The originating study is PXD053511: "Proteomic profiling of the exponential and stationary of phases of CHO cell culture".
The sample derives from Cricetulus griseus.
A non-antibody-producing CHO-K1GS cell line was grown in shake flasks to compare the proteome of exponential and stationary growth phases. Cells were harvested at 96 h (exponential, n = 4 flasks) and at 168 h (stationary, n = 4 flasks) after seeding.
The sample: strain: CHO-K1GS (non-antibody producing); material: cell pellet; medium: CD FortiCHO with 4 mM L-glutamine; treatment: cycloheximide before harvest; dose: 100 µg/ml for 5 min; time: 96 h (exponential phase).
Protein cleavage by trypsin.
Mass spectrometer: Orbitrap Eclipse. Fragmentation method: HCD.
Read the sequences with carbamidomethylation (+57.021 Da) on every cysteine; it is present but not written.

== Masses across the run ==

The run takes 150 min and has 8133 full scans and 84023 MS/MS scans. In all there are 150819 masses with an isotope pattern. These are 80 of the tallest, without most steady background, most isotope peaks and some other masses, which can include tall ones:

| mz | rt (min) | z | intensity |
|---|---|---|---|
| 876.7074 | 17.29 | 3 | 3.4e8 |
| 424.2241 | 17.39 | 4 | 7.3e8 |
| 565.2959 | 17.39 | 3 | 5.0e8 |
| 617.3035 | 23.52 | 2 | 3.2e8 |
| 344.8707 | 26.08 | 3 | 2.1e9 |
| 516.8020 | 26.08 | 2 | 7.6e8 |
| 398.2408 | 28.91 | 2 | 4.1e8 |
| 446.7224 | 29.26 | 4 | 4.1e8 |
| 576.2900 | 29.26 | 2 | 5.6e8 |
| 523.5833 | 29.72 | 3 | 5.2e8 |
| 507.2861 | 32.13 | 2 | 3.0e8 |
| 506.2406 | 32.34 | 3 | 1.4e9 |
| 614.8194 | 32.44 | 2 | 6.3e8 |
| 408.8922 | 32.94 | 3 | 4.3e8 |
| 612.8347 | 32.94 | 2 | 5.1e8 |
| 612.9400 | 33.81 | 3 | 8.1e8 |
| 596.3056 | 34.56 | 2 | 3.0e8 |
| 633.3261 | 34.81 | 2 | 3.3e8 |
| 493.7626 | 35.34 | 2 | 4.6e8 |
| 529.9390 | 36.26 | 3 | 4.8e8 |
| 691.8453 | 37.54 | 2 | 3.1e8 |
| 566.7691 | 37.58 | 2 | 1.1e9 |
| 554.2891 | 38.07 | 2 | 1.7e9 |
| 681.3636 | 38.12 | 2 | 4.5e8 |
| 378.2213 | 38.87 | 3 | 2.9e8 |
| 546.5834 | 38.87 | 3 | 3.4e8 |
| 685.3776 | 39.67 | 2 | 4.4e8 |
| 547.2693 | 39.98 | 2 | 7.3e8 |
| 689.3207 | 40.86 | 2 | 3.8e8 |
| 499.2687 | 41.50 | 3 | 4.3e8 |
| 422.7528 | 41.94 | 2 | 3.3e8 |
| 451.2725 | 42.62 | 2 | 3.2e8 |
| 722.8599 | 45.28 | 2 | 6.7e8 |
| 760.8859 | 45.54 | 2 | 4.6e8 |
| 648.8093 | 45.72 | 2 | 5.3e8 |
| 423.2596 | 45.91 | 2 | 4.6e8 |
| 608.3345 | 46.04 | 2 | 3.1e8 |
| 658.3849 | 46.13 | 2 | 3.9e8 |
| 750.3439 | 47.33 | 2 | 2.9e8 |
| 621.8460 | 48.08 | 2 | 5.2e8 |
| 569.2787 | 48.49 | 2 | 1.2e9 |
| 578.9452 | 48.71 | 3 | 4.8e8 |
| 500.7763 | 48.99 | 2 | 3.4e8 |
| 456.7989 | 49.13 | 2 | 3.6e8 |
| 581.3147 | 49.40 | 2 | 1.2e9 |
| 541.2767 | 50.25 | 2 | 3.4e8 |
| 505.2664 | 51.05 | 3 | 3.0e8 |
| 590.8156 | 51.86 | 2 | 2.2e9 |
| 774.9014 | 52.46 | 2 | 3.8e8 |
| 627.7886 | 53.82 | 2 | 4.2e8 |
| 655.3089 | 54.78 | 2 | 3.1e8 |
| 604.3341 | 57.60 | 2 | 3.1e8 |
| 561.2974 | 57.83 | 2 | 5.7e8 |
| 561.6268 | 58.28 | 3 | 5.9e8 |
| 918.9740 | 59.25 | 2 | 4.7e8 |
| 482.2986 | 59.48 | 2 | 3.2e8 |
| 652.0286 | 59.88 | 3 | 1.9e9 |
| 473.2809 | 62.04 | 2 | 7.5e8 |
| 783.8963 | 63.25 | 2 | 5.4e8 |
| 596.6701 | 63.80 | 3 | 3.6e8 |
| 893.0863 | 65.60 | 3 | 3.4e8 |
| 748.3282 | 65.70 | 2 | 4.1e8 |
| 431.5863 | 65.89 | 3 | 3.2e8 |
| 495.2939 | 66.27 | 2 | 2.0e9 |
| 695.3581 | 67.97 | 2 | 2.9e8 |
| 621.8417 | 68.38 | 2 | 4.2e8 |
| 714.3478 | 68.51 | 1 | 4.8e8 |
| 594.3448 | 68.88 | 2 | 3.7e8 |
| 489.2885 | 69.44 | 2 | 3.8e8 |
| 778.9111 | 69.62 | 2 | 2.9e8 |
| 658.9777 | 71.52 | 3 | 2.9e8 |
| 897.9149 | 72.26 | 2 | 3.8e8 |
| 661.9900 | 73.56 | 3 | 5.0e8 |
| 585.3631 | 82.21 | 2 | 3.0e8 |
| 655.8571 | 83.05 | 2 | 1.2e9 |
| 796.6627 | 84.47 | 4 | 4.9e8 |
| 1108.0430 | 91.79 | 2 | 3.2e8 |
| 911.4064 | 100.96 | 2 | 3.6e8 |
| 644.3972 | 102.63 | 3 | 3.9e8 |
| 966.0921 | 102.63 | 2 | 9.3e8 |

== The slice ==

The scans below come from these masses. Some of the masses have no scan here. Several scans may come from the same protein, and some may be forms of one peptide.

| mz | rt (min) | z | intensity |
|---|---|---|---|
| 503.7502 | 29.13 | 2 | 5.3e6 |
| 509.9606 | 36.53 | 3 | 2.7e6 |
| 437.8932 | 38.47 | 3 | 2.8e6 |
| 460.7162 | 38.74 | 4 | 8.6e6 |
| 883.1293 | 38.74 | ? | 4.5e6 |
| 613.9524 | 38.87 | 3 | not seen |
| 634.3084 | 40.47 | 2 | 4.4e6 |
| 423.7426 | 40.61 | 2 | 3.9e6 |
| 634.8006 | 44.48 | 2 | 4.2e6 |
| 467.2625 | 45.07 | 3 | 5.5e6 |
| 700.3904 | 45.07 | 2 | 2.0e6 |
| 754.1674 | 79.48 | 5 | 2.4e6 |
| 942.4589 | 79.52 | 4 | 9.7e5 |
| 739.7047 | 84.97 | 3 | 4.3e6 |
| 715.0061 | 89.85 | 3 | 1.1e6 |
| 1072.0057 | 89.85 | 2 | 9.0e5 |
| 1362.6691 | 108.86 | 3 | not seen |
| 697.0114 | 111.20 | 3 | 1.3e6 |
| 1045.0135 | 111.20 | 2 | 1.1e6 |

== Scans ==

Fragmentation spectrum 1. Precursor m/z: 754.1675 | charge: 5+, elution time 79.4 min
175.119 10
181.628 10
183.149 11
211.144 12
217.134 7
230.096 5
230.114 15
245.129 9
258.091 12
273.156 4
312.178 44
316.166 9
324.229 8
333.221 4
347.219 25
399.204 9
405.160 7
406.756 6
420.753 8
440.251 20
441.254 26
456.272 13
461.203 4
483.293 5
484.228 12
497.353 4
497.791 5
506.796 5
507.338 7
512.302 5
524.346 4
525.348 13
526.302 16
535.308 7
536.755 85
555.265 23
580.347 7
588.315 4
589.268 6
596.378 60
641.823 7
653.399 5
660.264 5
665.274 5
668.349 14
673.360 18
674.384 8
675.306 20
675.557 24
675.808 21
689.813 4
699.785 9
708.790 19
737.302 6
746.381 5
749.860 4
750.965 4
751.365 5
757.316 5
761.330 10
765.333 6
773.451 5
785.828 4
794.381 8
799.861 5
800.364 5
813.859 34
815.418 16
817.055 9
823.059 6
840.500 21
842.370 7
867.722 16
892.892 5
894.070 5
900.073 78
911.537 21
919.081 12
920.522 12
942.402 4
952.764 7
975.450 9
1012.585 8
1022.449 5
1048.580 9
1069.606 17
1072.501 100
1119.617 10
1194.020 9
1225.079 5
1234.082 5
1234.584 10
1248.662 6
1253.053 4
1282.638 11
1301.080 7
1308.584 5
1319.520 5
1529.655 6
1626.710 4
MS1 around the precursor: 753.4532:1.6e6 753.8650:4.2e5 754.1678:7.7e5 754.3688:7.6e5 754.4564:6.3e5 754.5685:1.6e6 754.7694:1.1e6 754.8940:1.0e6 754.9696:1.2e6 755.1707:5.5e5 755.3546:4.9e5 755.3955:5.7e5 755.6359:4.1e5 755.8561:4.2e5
Top hit: SGKPLLPFATGPPTECTRDENESPIPCFLAGDHR
Confidence: 99%
Not ruled out: none found
Source protein: Peroxidasin (Pxdn, G3HBI1)
Interpreted peaks:
m/z 175.119: y1
m/z 312.178: y2
m/z 484.228: y4
m/z 555.265: y5
m/z 668.349: y6
m/z 815.418: y7
m/z 975.450: y8
m/z 1072.501: y9
m/z 536.755: y9++
m/z 1282.638: y11
m/z 641.823: y11++
m/z 749.860: y13++
m/z 1301.080: y22++
m/z 867.722: y22+++
m/z 900.073: y23+++
m/z 919.081: y24+++
m/z 952.764: y25+++
m/z 273.156: b3
m/z 483.293: b5
m/z 596.378: b6
m/z 347.219: b7++
m/z 840.500: b8
m/z 420.753: b8++
m/z 911.537: b9
m/z 456.272: b9++
m/z 1012.585: b10
m/z 506.796: b10++
m/z 1069.606: b11
m/z 535.308: b11++
m/z 399.204: y7-H2O++
m/z 497.791: b10-H2O++
m/z 526.302: b11-H2O++
m/z 1234.082: b23-H2O++
m/z 1234.584: b23-NH3++
m/z 183.149: internal-PL-CO
m/z 211.144: internal-PL
m/z 217.134: internal-PF-CO
m/z 230.096: internal-PC-CO
m/z 230.114: internal-ATG
m/z 245.129: internal-PF
m/z 258.091: internal-PC
m/z 316.166: internal-PFA
m/z 324.229: internal-PLL
m/z 405.160: internal-PCF
Looks chimeric with: YPEAQFVASDILR, 2+, precursor 754.89. Ions: b4 461.203, y6 674.384, y7 773.451, y8 920.522, y9 1048.580, y10 1119.617, y11 1248.662

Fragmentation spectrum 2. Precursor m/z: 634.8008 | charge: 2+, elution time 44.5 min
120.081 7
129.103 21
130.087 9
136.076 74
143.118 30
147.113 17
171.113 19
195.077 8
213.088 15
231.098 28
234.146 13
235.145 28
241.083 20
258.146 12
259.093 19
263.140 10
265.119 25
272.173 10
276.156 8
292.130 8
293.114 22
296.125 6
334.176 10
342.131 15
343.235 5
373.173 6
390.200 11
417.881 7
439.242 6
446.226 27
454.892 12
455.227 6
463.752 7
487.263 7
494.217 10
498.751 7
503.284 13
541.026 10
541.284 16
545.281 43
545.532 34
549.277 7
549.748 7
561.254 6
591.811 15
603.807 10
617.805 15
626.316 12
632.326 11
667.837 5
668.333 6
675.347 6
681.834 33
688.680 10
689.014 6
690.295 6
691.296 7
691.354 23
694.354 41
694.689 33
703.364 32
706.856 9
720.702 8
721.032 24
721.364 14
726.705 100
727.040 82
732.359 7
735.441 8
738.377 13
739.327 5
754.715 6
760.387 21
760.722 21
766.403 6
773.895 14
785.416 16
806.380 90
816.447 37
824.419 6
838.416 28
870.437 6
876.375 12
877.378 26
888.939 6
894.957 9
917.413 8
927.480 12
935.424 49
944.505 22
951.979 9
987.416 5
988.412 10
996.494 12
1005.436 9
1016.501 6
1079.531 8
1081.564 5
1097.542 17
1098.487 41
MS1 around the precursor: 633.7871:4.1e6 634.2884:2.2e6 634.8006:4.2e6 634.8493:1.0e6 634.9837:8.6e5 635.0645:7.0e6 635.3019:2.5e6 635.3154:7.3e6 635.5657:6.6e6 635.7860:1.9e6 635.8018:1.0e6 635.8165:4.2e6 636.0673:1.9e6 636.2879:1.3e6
Top hit: AVYEN(deam)GFNTPR
Confidence: 99%
Not ruled out: none found
Source protein: Peroxidasin (Pxdn, G3HBI1)
Interpreted peaks:
m/z 272.173: y2
m/z 487.263: y4
m/z 691.354: y6
m/z 806.380: y7
m/z 935.424: y8
m/z 1098.487: y9
m/z 549.748: y9++
m/z 171.113: b2
m/z 334.176: b3
m/z 917.413: y8-H2O
m/z 143.118: a2
m/z 120.081: immonium F
m/z 136.076: immonium Y

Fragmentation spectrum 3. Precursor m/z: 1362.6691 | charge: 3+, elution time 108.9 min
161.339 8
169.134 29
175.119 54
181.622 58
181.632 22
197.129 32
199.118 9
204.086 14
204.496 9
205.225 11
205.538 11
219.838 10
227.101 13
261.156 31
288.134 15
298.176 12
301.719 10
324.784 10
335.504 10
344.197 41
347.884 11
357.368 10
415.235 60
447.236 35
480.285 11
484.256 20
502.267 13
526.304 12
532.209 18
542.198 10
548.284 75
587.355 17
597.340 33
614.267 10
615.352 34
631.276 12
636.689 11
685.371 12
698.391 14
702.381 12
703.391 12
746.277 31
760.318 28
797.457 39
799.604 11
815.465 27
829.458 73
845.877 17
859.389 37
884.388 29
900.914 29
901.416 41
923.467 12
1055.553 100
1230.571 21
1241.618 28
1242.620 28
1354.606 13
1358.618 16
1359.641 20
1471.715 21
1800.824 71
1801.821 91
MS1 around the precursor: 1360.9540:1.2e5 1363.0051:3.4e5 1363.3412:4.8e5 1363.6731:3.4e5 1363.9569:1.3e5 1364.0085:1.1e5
Top hit: VTPVFASIPSDMTVEVGTNVQLPCSSQGEPEPAITWNK
Confidence: 90%
Not ruled out: none found
Source protein: Peroxidasin (Pxdn, G3HBI1)
Interpreted peaks:
m/z 261.156: y2
m/z 447.236: y3
m/z 548.284: y4
m/z 829.458: y7
m/z 415.235: y7++
m/z 1055.553: y9
m/z 1241.618: y11
m/z 1800.824: y16
m/z 900.914: y16++
m/z 298.176: b3
m/z 615.352: b6
m/z 702.381: b7
m/z 815.465: b8
m/z 526.304: b5-H2O
m/z 597.340: b6-H2O
m/z 797.457: b8-H2O
m/z 587.355: a6
m/z 169.134: internal-PV-CO
m/z 197.129: internal-PV
m/z 227.101: internal-EP
m/z 288.134: internal-TW
m/z 344.197: internal-PVF
m/z 502.267: internal-PVFAS
m/z 532.209: internal-PSDMT
m/z 631.276: internal-PSDMTV
m/z 901.416: y16++ M+1
m/z 1242.620: y11 M+1
m/z 1801.821: y16 M+1

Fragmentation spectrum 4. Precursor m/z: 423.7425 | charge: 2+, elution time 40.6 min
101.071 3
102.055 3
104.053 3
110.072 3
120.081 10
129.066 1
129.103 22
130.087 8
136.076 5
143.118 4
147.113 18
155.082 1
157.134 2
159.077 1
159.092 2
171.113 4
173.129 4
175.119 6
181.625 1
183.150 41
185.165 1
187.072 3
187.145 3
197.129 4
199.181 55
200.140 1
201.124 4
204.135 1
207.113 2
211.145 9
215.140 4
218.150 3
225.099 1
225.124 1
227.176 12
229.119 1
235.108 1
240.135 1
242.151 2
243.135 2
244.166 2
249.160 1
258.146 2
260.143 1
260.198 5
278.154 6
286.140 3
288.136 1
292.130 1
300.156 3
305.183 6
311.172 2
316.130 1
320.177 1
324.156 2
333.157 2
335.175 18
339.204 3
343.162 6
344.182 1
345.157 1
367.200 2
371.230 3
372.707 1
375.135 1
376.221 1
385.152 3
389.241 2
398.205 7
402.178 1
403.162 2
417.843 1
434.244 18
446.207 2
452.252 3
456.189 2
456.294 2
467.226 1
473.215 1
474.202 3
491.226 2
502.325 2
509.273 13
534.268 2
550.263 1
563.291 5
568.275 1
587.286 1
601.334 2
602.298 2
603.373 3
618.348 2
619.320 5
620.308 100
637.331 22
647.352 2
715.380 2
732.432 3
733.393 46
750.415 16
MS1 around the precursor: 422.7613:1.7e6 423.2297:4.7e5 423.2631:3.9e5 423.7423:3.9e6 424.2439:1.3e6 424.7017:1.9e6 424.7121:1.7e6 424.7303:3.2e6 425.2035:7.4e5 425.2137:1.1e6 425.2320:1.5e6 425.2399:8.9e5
Top hit: ILGEVGMK
Confidence: 99%
Not ruled out: none found
Source protein: Peroxidasin (Pxdn, G3HBI1)
Interpreted peaks:
m/z 147.113: y1
m/z 278.154: y2
m/z 335.175: y3
m/z 434.244: y4
m/z 563.291: y5
m/z 620.308: y6
m/z 733.393: y7
m/z 367.200: y7++
m/z 227.176: b2
m/z 129.103: y1-H2O
m/z 130.087: y1-NH3
m/z 260.143: y2-H2O
m/z 602.298: y6-H2O
m/z 715.380: y7-H2O
m/z 199.181: a2
m/z 143.118: internal-LG-CO
m/z 159.077: internal-GE-CO
m/z 171.113: internal-LG
m/z 187.072: internal-GE
m/z 229.119: internal-EV
m/z 286.140: internal-GEV
m/z 288.136: internal-VGM
m/z 300.156: internal-LGE
m/z 343.162: internal-GEVG
m/z 102.055: immonium E
m/z 104.053: immonium M
Looks chimeric with: LSHETVTIELK, 3+, precursor 423.91. Ions: b2 201.124, y2 260.198, y3 389.241, b4 467.226, y4 502.325, b5 568.275, y5 603.373

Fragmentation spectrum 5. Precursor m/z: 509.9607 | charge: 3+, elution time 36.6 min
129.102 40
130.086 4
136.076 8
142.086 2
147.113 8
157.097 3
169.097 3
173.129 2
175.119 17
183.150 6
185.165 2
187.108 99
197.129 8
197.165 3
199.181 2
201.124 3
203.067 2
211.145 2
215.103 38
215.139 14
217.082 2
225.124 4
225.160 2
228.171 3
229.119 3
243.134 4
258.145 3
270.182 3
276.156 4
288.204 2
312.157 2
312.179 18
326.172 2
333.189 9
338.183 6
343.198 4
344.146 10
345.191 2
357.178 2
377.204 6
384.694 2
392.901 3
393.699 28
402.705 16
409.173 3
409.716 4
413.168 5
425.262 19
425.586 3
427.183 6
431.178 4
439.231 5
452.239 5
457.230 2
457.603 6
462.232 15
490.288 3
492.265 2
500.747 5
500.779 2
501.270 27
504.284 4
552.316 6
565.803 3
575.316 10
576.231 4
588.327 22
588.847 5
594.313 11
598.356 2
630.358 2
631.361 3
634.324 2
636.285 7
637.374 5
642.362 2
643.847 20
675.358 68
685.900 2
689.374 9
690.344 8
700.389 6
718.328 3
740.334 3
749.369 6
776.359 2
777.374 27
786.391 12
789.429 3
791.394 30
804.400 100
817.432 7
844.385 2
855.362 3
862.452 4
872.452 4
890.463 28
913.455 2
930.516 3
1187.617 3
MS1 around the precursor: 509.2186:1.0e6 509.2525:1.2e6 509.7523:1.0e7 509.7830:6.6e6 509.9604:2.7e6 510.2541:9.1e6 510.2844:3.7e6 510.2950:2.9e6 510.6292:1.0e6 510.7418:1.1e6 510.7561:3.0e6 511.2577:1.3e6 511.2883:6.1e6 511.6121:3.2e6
Top hit: KIVGAEIQHITYR
Confidence: 90%
Not ruled out: none found
Source protein: Peroxidasin (Pxdn, G3HBI1)
Interpreted peaks:
m/z 175.119: y1
m/z 338.183: y2
m/z 439.231: y3
m/z 552.316: y4
m/z 689.374: y5
m/z 345.191: y5++
m/z 817.432: y6
m/z 930.516: y7
m/z 565.803: y9++
m/z 1187.617: y10
m/z 594.313: y10++
m/z 643.847: y11++
m/z 700.389: y12++
m/z 598.356: b6
m/z 225.160: b2-NH3
m/z 504.284: precursor-NH3+++
m/z 136.076: immonium Y
Looks chimeric with: KVDWLTEK, 2+, precursor 509.78. Ions: y1 147.113, b2 228.171, y2 276.156, b3 343.198, y3 377.204, y4 490.288, b5 642.362, y6 791.394, b7 872.452, y7 890.463

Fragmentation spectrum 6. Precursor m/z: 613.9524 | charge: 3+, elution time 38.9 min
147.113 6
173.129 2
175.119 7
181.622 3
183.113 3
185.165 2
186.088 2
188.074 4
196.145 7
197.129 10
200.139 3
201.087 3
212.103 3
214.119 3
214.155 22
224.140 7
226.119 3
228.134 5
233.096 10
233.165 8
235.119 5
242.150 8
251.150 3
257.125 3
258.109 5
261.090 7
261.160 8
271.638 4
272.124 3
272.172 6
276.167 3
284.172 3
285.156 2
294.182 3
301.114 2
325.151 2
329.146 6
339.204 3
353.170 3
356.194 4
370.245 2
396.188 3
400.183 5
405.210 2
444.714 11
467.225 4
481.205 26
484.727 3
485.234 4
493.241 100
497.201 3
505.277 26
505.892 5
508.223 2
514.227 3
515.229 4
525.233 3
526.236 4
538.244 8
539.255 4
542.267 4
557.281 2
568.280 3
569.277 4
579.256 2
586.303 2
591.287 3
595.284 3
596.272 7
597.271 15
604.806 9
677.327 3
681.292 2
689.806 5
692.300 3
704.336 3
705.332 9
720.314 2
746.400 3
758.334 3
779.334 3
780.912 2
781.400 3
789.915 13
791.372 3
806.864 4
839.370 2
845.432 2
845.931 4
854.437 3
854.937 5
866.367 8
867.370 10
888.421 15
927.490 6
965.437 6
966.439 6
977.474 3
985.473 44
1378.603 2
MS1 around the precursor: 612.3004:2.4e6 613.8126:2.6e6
Top hit: LNPHWDGDTVYHETR
Confidence: 90%
Not ruled out: none found
Source protein: Peroxidasin (Pxdn, G3HBI1)
Interpreted peaks:
m/z 175.119: y1
m/z 276.167: y2
m/z 405.210: y3
m/z 542.267: y4
m/z 271.638: y4++
m/z 705.332: y5
m/z 353.170: y5++
m/z 539.255: y9++
m/z 1378.603: y11
m/z 689.806: y11++
m/z 758.334: y12++
m/z 505.892: y12+++
m/z 806.864: y13++
m/z 538.244: y13+++
m/z 228.134: b2
m/z 888.421: y7-NH3
m/z 444.714: y7-NH3++
m/z 681.292: y11-NH3++
m/z 200.139: a2

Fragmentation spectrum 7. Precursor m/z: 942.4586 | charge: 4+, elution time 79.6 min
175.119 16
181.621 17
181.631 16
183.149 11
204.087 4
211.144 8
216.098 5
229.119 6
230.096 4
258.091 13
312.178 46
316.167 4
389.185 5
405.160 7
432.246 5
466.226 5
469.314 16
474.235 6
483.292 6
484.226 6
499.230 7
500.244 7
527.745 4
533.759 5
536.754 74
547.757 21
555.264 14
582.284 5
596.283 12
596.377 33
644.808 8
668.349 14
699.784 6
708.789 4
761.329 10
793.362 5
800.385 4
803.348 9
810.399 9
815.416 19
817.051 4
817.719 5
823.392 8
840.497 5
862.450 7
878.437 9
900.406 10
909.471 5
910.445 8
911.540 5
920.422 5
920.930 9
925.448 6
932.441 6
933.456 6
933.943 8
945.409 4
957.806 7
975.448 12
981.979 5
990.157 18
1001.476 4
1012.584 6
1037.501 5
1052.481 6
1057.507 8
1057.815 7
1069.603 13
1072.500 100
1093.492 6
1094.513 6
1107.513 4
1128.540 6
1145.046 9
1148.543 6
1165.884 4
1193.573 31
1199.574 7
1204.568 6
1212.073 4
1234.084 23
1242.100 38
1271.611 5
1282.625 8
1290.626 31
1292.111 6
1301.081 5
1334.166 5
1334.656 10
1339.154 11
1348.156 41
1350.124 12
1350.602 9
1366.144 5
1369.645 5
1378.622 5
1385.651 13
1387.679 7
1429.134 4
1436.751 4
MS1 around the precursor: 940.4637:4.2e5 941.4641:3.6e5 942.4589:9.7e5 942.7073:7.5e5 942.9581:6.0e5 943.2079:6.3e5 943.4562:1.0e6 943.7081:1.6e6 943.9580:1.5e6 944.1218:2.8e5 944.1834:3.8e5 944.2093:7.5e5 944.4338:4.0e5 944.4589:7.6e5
Same neutral mass as scan 1, in a different charge state and at about the same time. The peaks in common include scan 1's y4, y5, y6, y7, y8, y9, y9++ and y22++.
Top hit: SGKPLLPFATGPPTECTRDENESPIPCFLAGDHR
Confidence: 99%
Not ruled out: none found
Source protein: Peroxidasin (Pxdn, G3HBI1)
Interpreted peaks:
m/z 175.119: y1
m/z 312.178: y2
m/z 484.226: y4
m/z 555.264: y5
m/z 668.349: y6
m/z 815.416: y7
m/z 975.448: y8
m/z 1072.500: y9
m/z 536.754: y9++
m/z 500.244: y13+++
m/z 1301.081: y22++
m/z 1057.815: y28+++
m/z 483.292: b5
m/z 596.377: b6
m/z 840.497: b8
m/z 911.540: b9
m/z 1012.584: b10
m/z 1069.603: b11
m/z 1199.574: b22++
m/z 1348.156: b25++
m/z 527.745: y9-H2O++
m/z 1234.084: b23-H2O++
m/z 1339.154: b25-H2O++
m/z 1387.679: b26-H2O++
m/z 183.149: internal-PL-CO
m/z 211.144: internal-PL
m/z 230.096: internal-PC-CO
m/z 258.091: internal-PC
m/z 316.167: internal-PFA
m/z 405.160: internal-PCF
m/z 474.235: internal-PFATG
Looks chimeric with: YGPQYGHPPPPPPPPDYGPHADSPVLMVYGLDQSK, 4+, precursor 943.46. Ions: b7 803.348, y7 810.399, b8 900.406, y8 909.471, b10 1094.513, y13 1436.751

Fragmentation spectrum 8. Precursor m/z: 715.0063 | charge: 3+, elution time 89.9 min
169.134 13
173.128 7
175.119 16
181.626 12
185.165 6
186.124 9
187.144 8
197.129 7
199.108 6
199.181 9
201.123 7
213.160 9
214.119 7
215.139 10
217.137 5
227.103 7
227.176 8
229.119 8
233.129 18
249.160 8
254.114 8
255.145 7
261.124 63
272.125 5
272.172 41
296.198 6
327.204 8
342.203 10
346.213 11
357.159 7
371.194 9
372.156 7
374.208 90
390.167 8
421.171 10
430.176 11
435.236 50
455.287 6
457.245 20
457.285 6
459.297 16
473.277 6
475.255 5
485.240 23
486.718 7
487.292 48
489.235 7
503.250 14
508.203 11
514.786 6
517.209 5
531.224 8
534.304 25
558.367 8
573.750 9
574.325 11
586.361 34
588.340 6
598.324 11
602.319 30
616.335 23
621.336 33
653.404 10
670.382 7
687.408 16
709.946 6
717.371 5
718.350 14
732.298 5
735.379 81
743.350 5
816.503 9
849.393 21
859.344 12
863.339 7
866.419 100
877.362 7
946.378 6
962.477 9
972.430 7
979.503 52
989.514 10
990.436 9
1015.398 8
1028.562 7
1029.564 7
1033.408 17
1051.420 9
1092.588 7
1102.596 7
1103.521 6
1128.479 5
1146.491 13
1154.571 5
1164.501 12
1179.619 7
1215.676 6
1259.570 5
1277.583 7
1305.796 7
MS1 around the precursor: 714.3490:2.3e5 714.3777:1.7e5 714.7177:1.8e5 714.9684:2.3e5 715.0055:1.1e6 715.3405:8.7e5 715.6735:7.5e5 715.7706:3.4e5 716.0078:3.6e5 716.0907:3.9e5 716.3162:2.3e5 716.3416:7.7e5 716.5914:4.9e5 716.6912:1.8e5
Top hit: SSPVCGSGMTSLLMNSVYPR
Confidence: 99%
Not ruled out: none found
Source protein: Peroxidasin (Pxdn, G3HBI1)
Interpreted peaks:
m/z 175.119: y1
m/z 272.172: y2
m/z 435.236: y3
m/z 534.304: y4
m/z 621.336: y5
m/z 735.379: y6
m/z 866.419: y7
m/z 979.503: y8
m/z 1092.588: y9
m/z 1179.619: y10
m/z 272.125: b3
m/z 371.194: b4
m/z 531.224: b5
m/z 732.298: b8
m/z 863.339: b9
m/z 1051.420: b11
m/z 1164.501: b12
m/z 1277.583: b13
m/z 255.145: y2-NH3
m/z 717.371: y6-H2O
m/z 718.350: y6-NH3
m/z 849.393: y7-NH3
m/z 962.477: y8-NH3
m/z 254.114: b3-H2O
m/z 946.378: b10-H2O
m/z 1033.408: b11-H2O
m/z 1146.491: b12-H2O
m/z 1259.570: b13-H2O
m/z 169.134: internal-PV-CO
m/z 173.128: internal-SL-CO
m/z 197.129: internal-PV
m/z 199.181: internal-LL-CO
m/z 201.123: internal-SL
m/z 227.176: internal-LL
m/z 233.129: internal-YP-CO
m/z 261.124: internal-YP
m/z 357.159: internal-PVC
Looks chimeric with: NVLIVEDIIDTGK, 2+, precursor 714.90. Ions: b2 214.119, b3 327.204, y9 989.514, y10 1102.596, y11 1215.676

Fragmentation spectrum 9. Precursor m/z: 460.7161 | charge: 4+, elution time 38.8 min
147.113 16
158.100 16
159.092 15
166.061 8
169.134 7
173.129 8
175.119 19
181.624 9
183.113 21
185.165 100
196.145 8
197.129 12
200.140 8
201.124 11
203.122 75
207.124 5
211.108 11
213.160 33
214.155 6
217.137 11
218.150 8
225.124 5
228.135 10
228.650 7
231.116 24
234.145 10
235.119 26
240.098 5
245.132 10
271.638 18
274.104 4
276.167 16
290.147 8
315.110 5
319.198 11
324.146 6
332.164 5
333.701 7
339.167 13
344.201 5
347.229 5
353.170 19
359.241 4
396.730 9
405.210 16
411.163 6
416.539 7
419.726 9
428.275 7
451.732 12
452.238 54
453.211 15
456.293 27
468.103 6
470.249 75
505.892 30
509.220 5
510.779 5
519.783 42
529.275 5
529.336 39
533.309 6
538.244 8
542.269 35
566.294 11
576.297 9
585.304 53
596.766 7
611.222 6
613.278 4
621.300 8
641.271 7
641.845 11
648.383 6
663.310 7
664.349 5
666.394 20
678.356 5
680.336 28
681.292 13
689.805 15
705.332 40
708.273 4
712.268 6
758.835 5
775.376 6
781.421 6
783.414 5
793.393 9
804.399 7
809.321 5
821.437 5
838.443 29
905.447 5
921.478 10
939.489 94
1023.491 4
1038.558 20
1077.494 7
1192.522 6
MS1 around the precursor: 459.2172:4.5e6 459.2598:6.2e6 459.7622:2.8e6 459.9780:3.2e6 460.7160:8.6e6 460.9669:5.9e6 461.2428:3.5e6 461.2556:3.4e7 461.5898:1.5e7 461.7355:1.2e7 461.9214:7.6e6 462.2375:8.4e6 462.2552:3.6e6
Same neutral mass as scan 6, at another charge and at about the same time. Recurring here: that scan's y3, y4, y4++, y5, y5++, y11++, y12+++ and y13+++.
Top hit: LNPHWDGDTVYHETR
Confidence: 99%
Not ruled out: none found
Source protein: Peroxidasin (Pxdn, G3HBI1)
Interpreted peaks:
m/z 175.119: y1
m/z 276.167: y2
m/z 405.210: y3
m/z 542.269: y4
m/z 271.638: y4++
m/z 705.332: y5
m/z 353.170: y5++
m/z 804.399: y6
m/z 905.447: y7
m/z 1077.494: y9
m/z 1192.522: y10
m/z 596.766: y10++
m/z 689.805: y11++
m/z 505.892: y12+++
m/z 538.244: y13+++
m/z 228.135: b2
m/z 681.292: y11-NH3++
m/z 211.108: b2-NH3
m/z 200.140: a2
m/z 274.104: internal-GDT
m/z 708.273: internal-PHWDGD
m/z 159.092: immonium W

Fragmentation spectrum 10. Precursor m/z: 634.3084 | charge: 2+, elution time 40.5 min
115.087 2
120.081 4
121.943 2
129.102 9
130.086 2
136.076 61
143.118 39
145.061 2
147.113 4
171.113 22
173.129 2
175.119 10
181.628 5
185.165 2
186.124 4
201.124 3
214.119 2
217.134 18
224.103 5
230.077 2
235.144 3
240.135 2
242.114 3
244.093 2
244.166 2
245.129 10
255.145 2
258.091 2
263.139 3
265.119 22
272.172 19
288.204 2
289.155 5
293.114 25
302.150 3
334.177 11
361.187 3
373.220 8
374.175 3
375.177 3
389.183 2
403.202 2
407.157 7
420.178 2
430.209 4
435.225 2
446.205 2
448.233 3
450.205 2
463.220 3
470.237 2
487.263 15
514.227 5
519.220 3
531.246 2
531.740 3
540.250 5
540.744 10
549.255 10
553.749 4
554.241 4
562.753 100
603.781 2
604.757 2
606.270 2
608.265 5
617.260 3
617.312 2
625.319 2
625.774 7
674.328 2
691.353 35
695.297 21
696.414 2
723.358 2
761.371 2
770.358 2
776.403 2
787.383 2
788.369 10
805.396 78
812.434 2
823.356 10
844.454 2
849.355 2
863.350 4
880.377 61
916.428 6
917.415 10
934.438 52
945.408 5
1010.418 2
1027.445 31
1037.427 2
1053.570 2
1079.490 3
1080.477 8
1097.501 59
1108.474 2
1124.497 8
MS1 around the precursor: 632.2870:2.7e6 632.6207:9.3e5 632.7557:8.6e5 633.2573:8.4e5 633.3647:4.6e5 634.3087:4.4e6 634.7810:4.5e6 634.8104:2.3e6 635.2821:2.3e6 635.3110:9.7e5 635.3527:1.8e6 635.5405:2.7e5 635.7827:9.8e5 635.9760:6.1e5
Relative to scan 2, the neutral mass is about 0.98 Da lighter. Recurring here: that scan's b2, b3, y2, y4 and y6. Shifted by that mass, divided by the ion's charge: that scan's y7 to 805.396, y8 to 934.438, y9 to 1097.501, y9++ to 549.255.
Top hit: AVYENGFNTPR
Confidence: 99%
Not ruled out: none found
Source protein: Peroxidasin (Pxdn, G3HBI1)
Interpreted peaks:
m/z 175.119: y1
m/z 272.172: y2
m/z 373.220: y3
m/z 487.263: y4
m/z 691.353: y6
m/z 805.396: y7
m/z 403.202: y7++
m/z 934.438: y8
m/z 1097.501: y9
m/z 549.255: y9++
m/z 171.113: b2
m/z 334.177: b3
m/z 463.220: b4
m/z 255.145: y2-NH3
m/z 470.237: y4-NH3
m/z 674.328: y6-NH3
m/z 787.383: y7-H2O
m/z 788.369: y7-NH3
m/z 916.428: y8-H2O
m/z 917.415: y8-NH3
m/z 1079.490: y9-H2O
m/z 1080.477: y9-NH3
m/z 540.250: y9-H2O++
m/z 540.744: y9-NH3++
m/z 617.260: b6-NH3
m/z 143.118: a2
m/z 435.225: a4
m/z 235.144: internal-VY-CO
m/z 244.093: internal-EN
m/z 263.139: internal-VY
m/z 265.119: internal-YE-CO
m/z 293.114: internal-YE
m/z 407.157: internal-YEN
m/z 120.081: immonium F
m/z 136.076: immonium Y
Looks chimeric with: GSPFGQSCCLR, 2+, precursor 634.78. Ions: b2 145.061, b3 242.114, y2 288.204, b4 389.183, b5 446.205, y3 448.233, y4 608.265, y5 695.297, y6 823.356, y7 880.377, y8 1027.445, y9 1124.497

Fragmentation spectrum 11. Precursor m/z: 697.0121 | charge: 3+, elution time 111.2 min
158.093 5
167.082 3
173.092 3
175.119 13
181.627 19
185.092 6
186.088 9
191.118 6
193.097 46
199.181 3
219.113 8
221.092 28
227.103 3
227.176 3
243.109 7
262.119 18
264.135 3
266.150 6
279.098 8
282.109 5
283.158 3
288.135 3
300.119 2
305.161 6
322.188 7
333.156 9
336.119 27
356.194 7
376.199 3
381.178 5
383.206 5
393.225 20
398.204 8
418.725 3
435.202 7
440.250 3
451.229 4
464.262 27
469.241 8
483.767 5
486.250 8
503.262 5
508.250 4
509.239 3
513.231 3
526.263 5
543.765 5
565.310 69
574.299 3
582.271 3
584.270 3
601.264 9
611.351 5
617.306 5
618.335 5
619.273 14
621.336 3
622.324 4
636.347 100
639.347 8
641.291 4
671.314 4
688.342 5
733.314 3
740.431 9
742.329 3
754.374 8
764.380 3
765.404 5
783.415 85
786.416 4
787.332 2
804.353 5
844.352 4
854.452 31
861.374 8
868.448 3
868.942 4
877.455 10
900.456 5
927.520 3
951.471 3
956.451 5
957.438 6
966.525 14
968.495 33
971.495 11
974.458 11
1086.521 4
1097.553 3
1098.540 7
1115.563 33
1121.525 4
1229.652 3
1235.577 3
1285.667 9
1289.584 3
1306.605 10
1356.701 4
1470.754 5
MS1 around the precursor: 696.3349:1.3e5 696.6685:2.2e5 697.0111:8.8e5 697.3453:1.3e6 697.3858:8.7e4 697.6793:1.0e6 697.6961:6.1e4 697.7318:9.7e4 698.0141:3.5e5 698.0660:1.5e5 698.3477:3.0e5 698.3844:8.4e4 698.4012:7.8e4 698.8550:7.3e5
Top hit: GYDPSVNAGIFNAFATAAFR
Confidence: 99%
Not ruled out: none found
Source protein: Peroxidasin (Pxdn, G3HBI1)
Interpreted peaks:
m/z 175.119: y1
m/z 322.188: y2
m/z 393.225: y3
m/z 464.262: y4
m/z 565.310: y5
m/z 283.158: y5++
m/z 636.347: y6
m/z 783.415: y7
m/z 854.452: y8
m/z 968.495: y9
m/z 1115.563: y10
m/z 1285.667: y12
m/z 1356.701: y13
m/z 1470.754: y14
m/z 877.455: y17++
m/z 221.092: b2
m/z 336.119: b3
m/z 619.273: b6
m/z 733.314: b7
m/z 804.353: b8
m/z 861.374: b9
m/z 974.458: b10
m/z 1121.525: b11
m/z 1235.577: b12
m/z 1306.605: b13
m/z 158.093: y1-NH3
m/z 305.161: y2-NH3
m/z 376.199: y3-NH3
m/z 618.335: y6-H2O
m/z 765.404: y7-H2O
m/z 383.206: y7-H2O++
m/z 418.725: y8-H2O++
m/z 951.471: y9-NH3
m/z 1097.553: y10-H2O
m/z 1098.540: y10-NH3
m/z 868.448: y17-H2O++
m/z 868.942: y17-NH3++
m/z 601.264: b6-H2O
m/z 787.332: b8-NH3
m/z 844.352: b9-NH3
m/z 956.451: b10-H2O
m/z 957.438: b10-NH3
m/z 1289.584: b13-NH3
m/z 193.097: a2
m/z 167.082: internal-PS-H2O
m/z 173.092: internal-AT
m/z 185.092: internal-PS
m/z 186.088: internal-NA
m/z 191.118: internal-AF-CO
m/z 219.113: internal-AF
m/z 243.109: internal-NAG
m/z 262.119: internal-FN
m/z 279.098: internal-YD
m/z 282.109: internal-DPS-H2O
m/z 300.119: internal-DPS
m/z 333.156: internal-FNA
m/z 356.194: internal-NAGI
m/z 398.204: internal-PSVN
m/z 469.241: internal-PSVNA
m/z 526.263: internal-PSVNAG

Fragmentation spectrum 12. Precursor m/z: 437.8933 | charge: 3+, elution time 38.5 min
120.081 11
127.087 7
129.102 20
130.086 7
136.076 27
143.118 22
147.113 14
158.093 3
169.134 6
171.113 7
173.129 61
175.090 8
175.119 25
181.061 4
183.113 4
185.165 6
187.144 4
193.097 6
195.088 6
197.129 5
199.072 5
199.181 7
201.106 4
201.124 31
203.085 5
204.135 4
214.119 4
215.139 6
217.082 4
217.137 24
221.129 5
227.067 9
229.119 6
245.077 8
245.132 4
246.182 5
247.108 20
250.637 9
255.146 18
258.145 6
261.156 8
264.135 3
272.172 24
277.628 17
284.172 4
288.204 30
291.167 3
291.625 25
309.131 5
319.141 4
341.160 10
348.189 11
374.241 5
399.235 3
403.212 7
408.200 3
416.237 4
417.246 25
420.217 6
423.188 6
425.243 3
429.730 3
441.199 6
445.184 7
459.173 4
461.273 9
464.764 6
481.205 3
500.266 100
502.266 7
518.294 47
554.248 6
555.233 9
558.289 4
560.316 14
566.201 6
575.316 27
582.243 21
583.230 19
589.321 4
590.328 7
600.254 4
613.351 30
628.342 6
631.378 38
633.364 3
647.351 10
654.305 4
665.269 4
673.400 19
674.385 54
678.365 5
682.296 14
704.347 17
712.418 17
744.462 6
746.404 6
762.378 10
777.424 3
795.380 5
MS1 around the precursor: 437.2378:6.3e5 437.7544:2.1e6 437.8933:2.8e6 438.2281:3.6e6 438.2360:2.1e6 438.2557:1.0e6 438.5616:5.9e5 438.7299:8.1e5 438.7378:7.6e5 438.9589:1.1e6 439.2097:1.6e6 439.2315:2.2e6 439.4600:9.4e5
Top hit: QYNGHVLPMPR
Confidence: 99%
Not ruled out: none found
Source protein: Peroxidasin (Pxdn, G3HBI1)
Interpreted peaks:
m/z 175.119: y1
m/z 272.172: y2
m/z 403.212: y3
m/z 500.266: y4
m/z 250.637: y4++
m/z 613.351: y5
m/z 712.418: y6
m/z 425.243: y7++
m/z 600.254: b5
m/z 158.093: y1-NH3
m/z 255.146: y2-NH3
m/z 502.266: y9-NH3++
m/z 445.184: b4-H2O
m/z 582.243: b5-H2O
m/z 583.230: b5-NH3
m/z 291.625: b5-H2O++
m/z 682.296: b6-NH3
m/z 341.160: b6-H2O++
m/z 795.380: b7-NH3
m/z 264.135: a2
m/z 309.131: internal-NGH
m/z 408.200: internal-NGHV
m/z 136.076: immonium Y

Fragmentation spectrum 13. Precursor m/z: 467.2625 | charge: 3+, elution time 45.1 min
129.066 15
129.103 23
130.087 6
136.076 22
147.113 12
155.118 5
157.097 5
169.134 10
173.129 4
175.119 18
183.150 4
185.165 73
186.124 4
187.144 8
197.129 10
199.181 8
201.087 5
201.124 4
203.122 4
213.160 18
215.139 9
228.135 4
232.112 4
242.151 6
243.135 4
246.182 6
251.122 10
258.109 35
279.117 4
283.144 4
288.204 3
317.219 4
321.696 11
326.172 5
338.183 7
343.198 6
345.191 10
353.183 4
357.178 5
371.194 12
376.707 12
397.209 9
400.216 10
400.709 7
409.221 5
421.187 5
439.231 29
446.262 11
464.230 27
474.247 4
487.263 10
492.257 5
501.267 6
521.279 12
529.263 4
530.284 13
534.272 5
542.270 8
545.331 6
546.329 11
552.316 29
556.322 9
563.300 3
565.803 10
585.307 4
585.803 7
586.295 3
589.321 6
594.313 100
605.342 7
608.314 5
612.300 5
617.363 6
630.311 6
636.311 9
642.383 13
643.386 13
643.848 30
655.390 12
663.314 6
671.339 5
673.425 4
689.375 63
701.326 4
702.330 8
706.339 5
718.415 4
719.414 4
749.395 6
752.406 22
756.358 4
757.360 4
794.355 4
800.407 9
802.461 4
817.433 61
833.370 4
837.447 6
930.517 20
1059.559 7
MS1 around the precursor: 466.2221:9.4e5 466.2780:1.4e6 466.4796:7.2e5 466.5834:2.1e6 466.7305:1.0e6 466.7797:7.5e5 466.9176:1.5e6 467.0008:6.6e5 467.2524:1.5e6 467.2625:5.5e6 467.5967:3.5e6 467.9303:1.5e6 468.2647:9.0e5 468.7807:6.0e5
Against scan 5, this peptide measures about 128.09 Da lighter. The peaks in common include that scan's y4, y5, y5++, y6, y7, y9++, y10++ and y11++.
Top hit: IVGAEIQHITYR
Confidence: 99%
Not ruled out: none found
Source protein: Peroxidasin (Pxdn, G3HBI1)
Interpreted peaks:
m/z 175.119: y1
m/z 338.183: y2
m/z 439.231: y3
m/z 552.316: y4
m/z 689.375: y5
m/z 345.191: y5++
m/z 817.433: y6
m/z 409.221: y6++
m/z 930.517: y7
m/z 1059.559: y8
m/z 530.284: y8++
m/z 565.803: y9++
m/z 594.313: y10++
m/z 643.848: y11++
m/z 213.160: b2
m/z 800.407: y6-NH3
m/z 400.216: y6-H2O++
m/z 400.709: y6-NH3++
m/z 521.279: y8-H2O++
m/z 585.307: y10-H2O++
m/z 585.803: y10-NH3++
m/z 185.165: a2
m/z 129.066: internal-GA
m/z 129.103: internal-VG-CO
m/z 157.097: internal-VG
m/z 187.144: internal-IT-CO
m/z 197.129: internal-IT-H2O
m/z 201.087: internal-AE
m/z 215.139: internal-IT
m/z 228.135: internal-VGA
m/z 242.151: internal-IQ
m/z 243.135: internal-EI
m/z 258.109: internal-GAE
m/z 353.183: internal-EIQ-H2O
m/z 357.178: internal-VGAE
m/z 371.194: internal-EIQ
m/z 136.076: immonium Y

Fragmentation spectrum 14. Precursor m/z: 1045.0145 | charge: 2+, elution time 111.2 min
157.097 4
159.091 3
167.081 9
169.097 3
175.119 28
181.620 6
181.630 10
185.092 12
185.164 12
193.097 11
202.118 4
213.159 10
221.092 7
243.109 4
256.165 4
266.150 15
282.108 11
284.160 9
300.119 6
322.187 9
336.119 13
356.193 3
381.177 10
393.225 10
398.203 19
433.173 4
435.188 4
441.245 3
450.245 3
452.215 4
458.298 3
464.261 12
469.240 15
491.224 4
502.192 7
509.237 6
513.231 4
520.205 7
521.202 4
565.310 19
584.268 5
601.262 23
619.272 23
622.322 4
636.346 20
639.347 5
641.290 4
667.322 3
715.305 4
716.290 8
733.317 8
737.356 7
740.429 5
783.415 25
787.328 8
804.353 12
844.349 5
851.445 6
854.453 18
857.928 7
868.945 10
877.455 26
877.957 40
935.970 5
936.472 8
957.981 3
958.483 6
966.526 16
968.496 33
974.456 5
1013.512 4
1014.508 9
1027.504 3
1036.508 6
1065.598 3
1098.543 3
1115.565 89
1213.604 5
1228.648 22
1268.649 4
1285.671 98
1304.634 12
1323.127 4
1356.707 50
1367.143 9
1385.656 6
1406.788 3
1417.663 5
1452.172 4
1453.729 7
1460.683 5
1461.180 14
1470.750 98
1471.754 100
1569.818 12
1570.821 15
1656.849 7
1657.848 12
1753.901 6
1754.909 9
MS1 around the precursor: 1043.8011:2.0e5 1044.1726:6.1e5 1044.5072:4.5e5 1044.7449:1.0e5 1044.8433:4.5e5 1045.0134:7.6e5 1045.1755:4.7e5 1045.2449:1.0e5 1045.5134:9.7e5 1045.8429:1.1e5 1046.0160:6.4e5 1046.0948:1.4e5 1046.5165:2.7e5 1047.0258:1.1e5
The same neutral mass as scan 11, in a different charge state and at about the same time. Shared peaks include scan 11's y7, y8, y9, y10, y12, y13, y14 and y17++.
Top hit: GYDPSVNAGIFNAFATAAFR
Confidence: 99%
Not ruled out: none found
Source protein: Peroxidasin (Pxdn, G3HBI1)
Interpreted peaks:
m/z 175.119: y1
m/z 322.187: y2
m/z 393.225: y3
m/z 464.261: y4
m/z 565.310: y5
m/z 636.346: y6
m/z 783.415: y7
m/z 854.453: y8
m/z 968.496: y9
m/z 1115.565: y10
m/z 1228.648: y11
m/z 1285.671: y12
m/z 1356.707: y13
m/z 1470.750: y14
m/z 1569.818: y15
m/z 1656.849: y16
m/z 1753.901: y17
m/z 877.455: y17++
m/z 221.092: b2
m/z 336.119: b3
m/z 433.173: b4
m/z 520.205: b5
m/z 619.272: b6
m/z 733.317: b7
m/z 804.353: b8
m/z 974.456: b10
m/z 1098.543: y10-NH3
m/z 1268.649: y12-NH3
m/z 1453.729: y14-NH3
m/z 868.945: y17-NH3++
m/z 502.192: b5-H2O
m/z 601.262: b6-H2O
m/z 715.305: b7-H2O
m/z 716.290: b7-NH3
m/z 787.328: b8-NH3
m/z 844.349: b9-NH3
m/z 193.097: a2
m/z 1036.508: precursor-NH3++
m/z 157.097: internal-PS-CO
m/z 167.081: internal-PS-H2O
m/z 185.092: internal-PS
m/z 243.109: internal-NAG
m/z 266.150: internal-PSV-H2O
m/z 282.108: internal-DPS-H2O
m/z 284.160: internal-PSV
m/z 300.119: internal-DPS
m/z 356.193: internal-NAGI
m/z 398.203: internal-PSVN
m/z 469.240: internal-PSVNA
m/z 877.957: y17++ M+1
m/z 1471.754: y14 M+1
m/z 1570.821: y15 M+1
m/z 1657.848: y16 M+1
m/z 1754.909: y17 M+1

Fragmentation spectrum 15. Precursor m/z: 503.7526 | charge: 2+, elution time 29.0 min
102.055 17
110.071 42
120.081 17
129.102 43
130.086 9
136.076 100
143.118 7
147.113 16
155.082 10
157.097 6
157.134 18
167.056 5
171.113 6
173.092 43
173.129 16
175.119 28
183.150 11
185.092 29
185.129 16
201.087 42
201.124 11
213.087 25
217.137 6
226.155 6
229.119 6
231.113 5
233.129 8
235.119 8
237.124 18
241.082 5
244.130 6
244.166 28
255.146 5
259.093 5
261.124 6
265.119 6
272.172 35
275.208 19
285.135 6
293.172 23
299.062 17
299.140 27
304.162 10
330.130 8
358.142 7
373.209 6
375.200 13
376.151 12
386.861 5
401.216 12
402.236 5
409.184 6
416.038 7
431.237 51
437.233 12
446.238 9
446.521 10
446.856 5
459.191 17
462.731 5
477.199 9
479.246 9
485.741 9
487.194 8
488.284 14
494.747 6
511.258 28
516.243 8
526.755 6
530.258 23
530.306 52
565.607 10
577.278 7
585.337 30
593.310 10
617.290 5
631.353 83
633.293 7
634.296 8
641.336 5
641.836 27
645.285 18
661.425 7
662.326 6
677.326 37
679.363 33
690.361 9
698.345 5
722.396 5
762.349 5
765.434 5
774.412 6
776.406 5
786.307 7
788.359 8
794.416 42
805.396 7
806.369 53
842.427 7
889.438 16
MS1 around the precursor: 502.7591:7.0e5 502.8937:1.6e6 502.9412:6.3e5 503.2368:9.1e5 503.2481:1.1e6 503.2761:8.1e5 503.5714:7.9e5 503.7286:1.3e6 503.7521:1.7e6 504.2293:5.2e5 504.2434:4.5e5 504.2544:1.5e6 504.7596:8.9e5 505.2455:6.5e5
Top hit: DPYTVGQAR
Confidence: 99%
Not ruled out: none found
Source protein: Peroxidasin (Pxdn, G3HBI1)
Interpreted peaks:
m/z 175.119: y1
m/z 431.237: y4
m/z 530.306: y5
m/z 631.353: y6
m/z 794.416: y7
m/z 446.238: y8++
m/z 213.087: b2
m/z 376.151: b3
m/z 477.199: b4
m/z 633.293: b6
m/z 776.406: y7-H2O
m/z 437.233: y8-H2O++
m/z 358.142: b3-H2O
m/z 459.191: b4-H2O
m/z 185.092: a2
m/z 494.747: precursor-H2O++
m/z 136.076: immonium Y

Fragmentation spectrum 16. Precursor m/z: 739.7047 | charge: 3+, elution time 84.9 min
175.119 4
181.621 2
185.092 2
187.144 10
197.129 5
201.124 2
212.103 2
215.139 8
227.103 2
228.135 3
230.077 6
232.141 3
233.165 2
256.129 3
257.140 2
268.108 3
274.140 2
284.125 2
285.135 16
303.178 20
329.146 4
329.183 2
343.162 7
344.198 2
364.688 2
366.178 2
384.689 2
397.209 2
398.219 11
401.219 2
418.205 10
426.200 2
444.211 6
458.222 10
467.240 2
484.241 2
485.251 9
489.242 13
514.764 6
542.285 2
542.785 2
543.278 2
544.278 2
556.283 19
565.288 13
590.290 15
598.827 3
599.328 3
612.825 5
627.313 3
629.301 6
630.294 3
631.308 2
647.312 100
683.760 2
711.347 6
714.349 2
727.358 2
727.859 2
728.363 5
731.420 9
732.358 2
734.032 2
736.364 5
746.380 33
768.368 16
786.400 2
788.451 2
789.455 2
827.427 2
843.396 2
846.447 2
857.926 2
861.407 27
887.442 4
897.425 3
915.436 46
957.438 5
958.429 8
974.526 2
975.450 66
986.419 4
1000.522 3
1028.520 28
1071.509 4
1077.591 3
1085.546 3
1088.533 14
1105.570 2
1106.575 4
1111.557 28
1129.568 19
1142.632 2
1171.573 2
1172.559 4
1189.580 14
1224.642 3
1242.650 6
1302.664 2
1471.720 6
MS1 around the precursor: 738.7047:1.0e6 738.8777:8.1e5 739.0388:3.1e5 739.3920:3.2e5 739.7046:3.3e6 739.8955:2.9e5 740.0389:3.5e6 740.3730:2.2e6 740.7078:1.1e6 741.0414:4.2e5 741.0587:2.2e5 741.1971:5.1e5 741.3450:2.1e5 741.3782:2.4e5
Top hit: FHISPEGFLTINDVGTADAGR
Confidence: 99%
Not ruled out: none found
Source protein: Peroxidasin (Pxdn, G3HBI1)
Interpreted peaks:
m/z 175.119: y1
m/z 232.141: y2
m/z 303.178: y3
m/z 418.205: y4
m/z 489.242: y5
m/z 590.290: y6
m/z 647.312: y7
m/z 746.380: y8
m/z 861.407: y9
m/z 975.450: y10
m/z 1088.533: y11
m/z 1189.580: y12
m/z 1302.664: y13
m/z 285.135: b2
m/z 398.219: b3
m/z 485.251: b4
m/z 711.347: b6
m/z 768.368: b7
m/z 384.689: b7++
m/z 915.436: b8
m/z 458.222: b8++
m/z 1028.520: b9
m/z 514.764: b9++
m/z 1129.568: b10
m/z 565.288: b10++
m/z 1242.650: b11
m/z 1471.720: b13
m/z 736.364: b13++
m/z 629.301: y7-H2O
m/z 728.363: y8-H2O
m/z 364.688: y8-H2O++
m/z 843.396: y9-H2O
m/z 957.438: y10-H2O
m/z 958.429: y10-NH3
m/z 1071.509: y11-NH3
m/z 1171.573: y12-H2O
m/z 1172.559: y12-NH3
m/z 857.926: y17-H2O++
m/z 467.240: b4-H2O
m/z 897.425: b8-H2O
m/z 1111.557: b10-H2O
m/z 556.283: b10-H2O++
m/z 1224.642: b11-H2O
m/z 612.825: b11-H2O++
m/z 727.358: b13-H2O++
m/z 257.140: a2
m/z 887.442: a8
m/z 1000.522: a9
m/z 734.032: precursor-NH3+++
m/z 185.092: internal-SP
m/z 187.144: internal-LT-CO
m/z 197.129: internal-LT-H2O
m/z 201.124: internal-IS
m/z 215.139: internal-LT
m/z 227.103: internal-PE
m/z 228.135: internal-IN
m/z 230.077: internal-ND
m/z 284.125: internal-PEG
m/z 329.146: internal-NDV
m/z 329.183: internal-TIN
m/z 343.162: internal-IND
m/z 444.211: internal-TIND
m/z 544.278: internal-PEGFL
m/z 727.859: b13-H2O++ M+1

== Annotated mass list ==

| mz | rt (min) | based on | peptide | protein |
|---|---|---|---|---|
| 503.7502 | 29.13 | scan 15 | DPYTVGQAR | Pxdn |
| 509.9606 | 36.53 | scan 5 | KIVGAEIQHITYR | Pxdn |
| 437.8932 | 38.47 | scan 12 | QYNGHVLPMPR | Pxdn |
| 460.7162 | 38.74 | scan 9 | LNPHWDGDTVYHETR | Pxdn |
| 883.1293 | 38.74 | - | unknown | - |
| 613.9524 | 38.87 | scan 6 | LNPHWDGDTVYHETR | Pxdn |
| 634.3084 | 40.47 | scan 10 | AVYENGFNTPR | Pxdn |
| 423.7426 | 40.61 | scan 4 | ILGEVGMK | Pxdn |
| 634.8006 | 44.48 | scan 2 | AVYEN(deam)GFNTPR | Pxdn |
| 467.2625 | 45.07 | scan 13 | IVGAEIQHITYR | Pxdn |
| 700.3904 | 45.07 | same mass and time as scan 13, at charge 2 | IVGAEIQHITYR | Pxdn |
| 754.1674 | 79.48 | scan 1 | SGKPLLPFATGPPTECTRDENESPIPCFLAGDHR | Pxdn |
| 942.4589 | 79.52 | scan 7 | SGKPLLPFATGPPTECTRDENESPIPCFLAGDHR | Pxdn |
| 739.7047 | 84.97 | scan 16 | FHISPEGFLTINDVGTADAGR | Pxdn |
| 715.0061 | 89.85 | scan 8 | SSPVCGSGMTSLLMNSVYPR | Pxdn |
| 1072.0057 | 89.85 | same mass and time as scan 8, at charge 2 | SSPVCGSGMTSLLMNSVYPR | Pxdn |
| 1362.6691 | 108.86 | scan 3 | VTPVFASIPSDMTVEVGTNVQLPCSSQGEPEPAITWNK | Pxdn |
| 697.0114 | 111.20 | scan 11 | GYDPSVNAGIFNAFATAAFR | Pxdn |
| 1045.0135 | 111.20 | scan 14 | GYDPSVNAGIFNAFATAAFR | Pxdn |

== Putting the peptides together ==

- Scans 1, 2, 3, 4, 5, 6, 7, 8, 9, 10, 11, 12, 13, 14, 15 and 16: 12 peptides of Peroxidasin (Pxdn, G3HBI1). These scans cover residues 520-557, 568-588, 663-671, 766-776, 783-793, 878-897, 941-974, 1002-1029, 1035-1042 and 1049-1068 of its 1475 residues.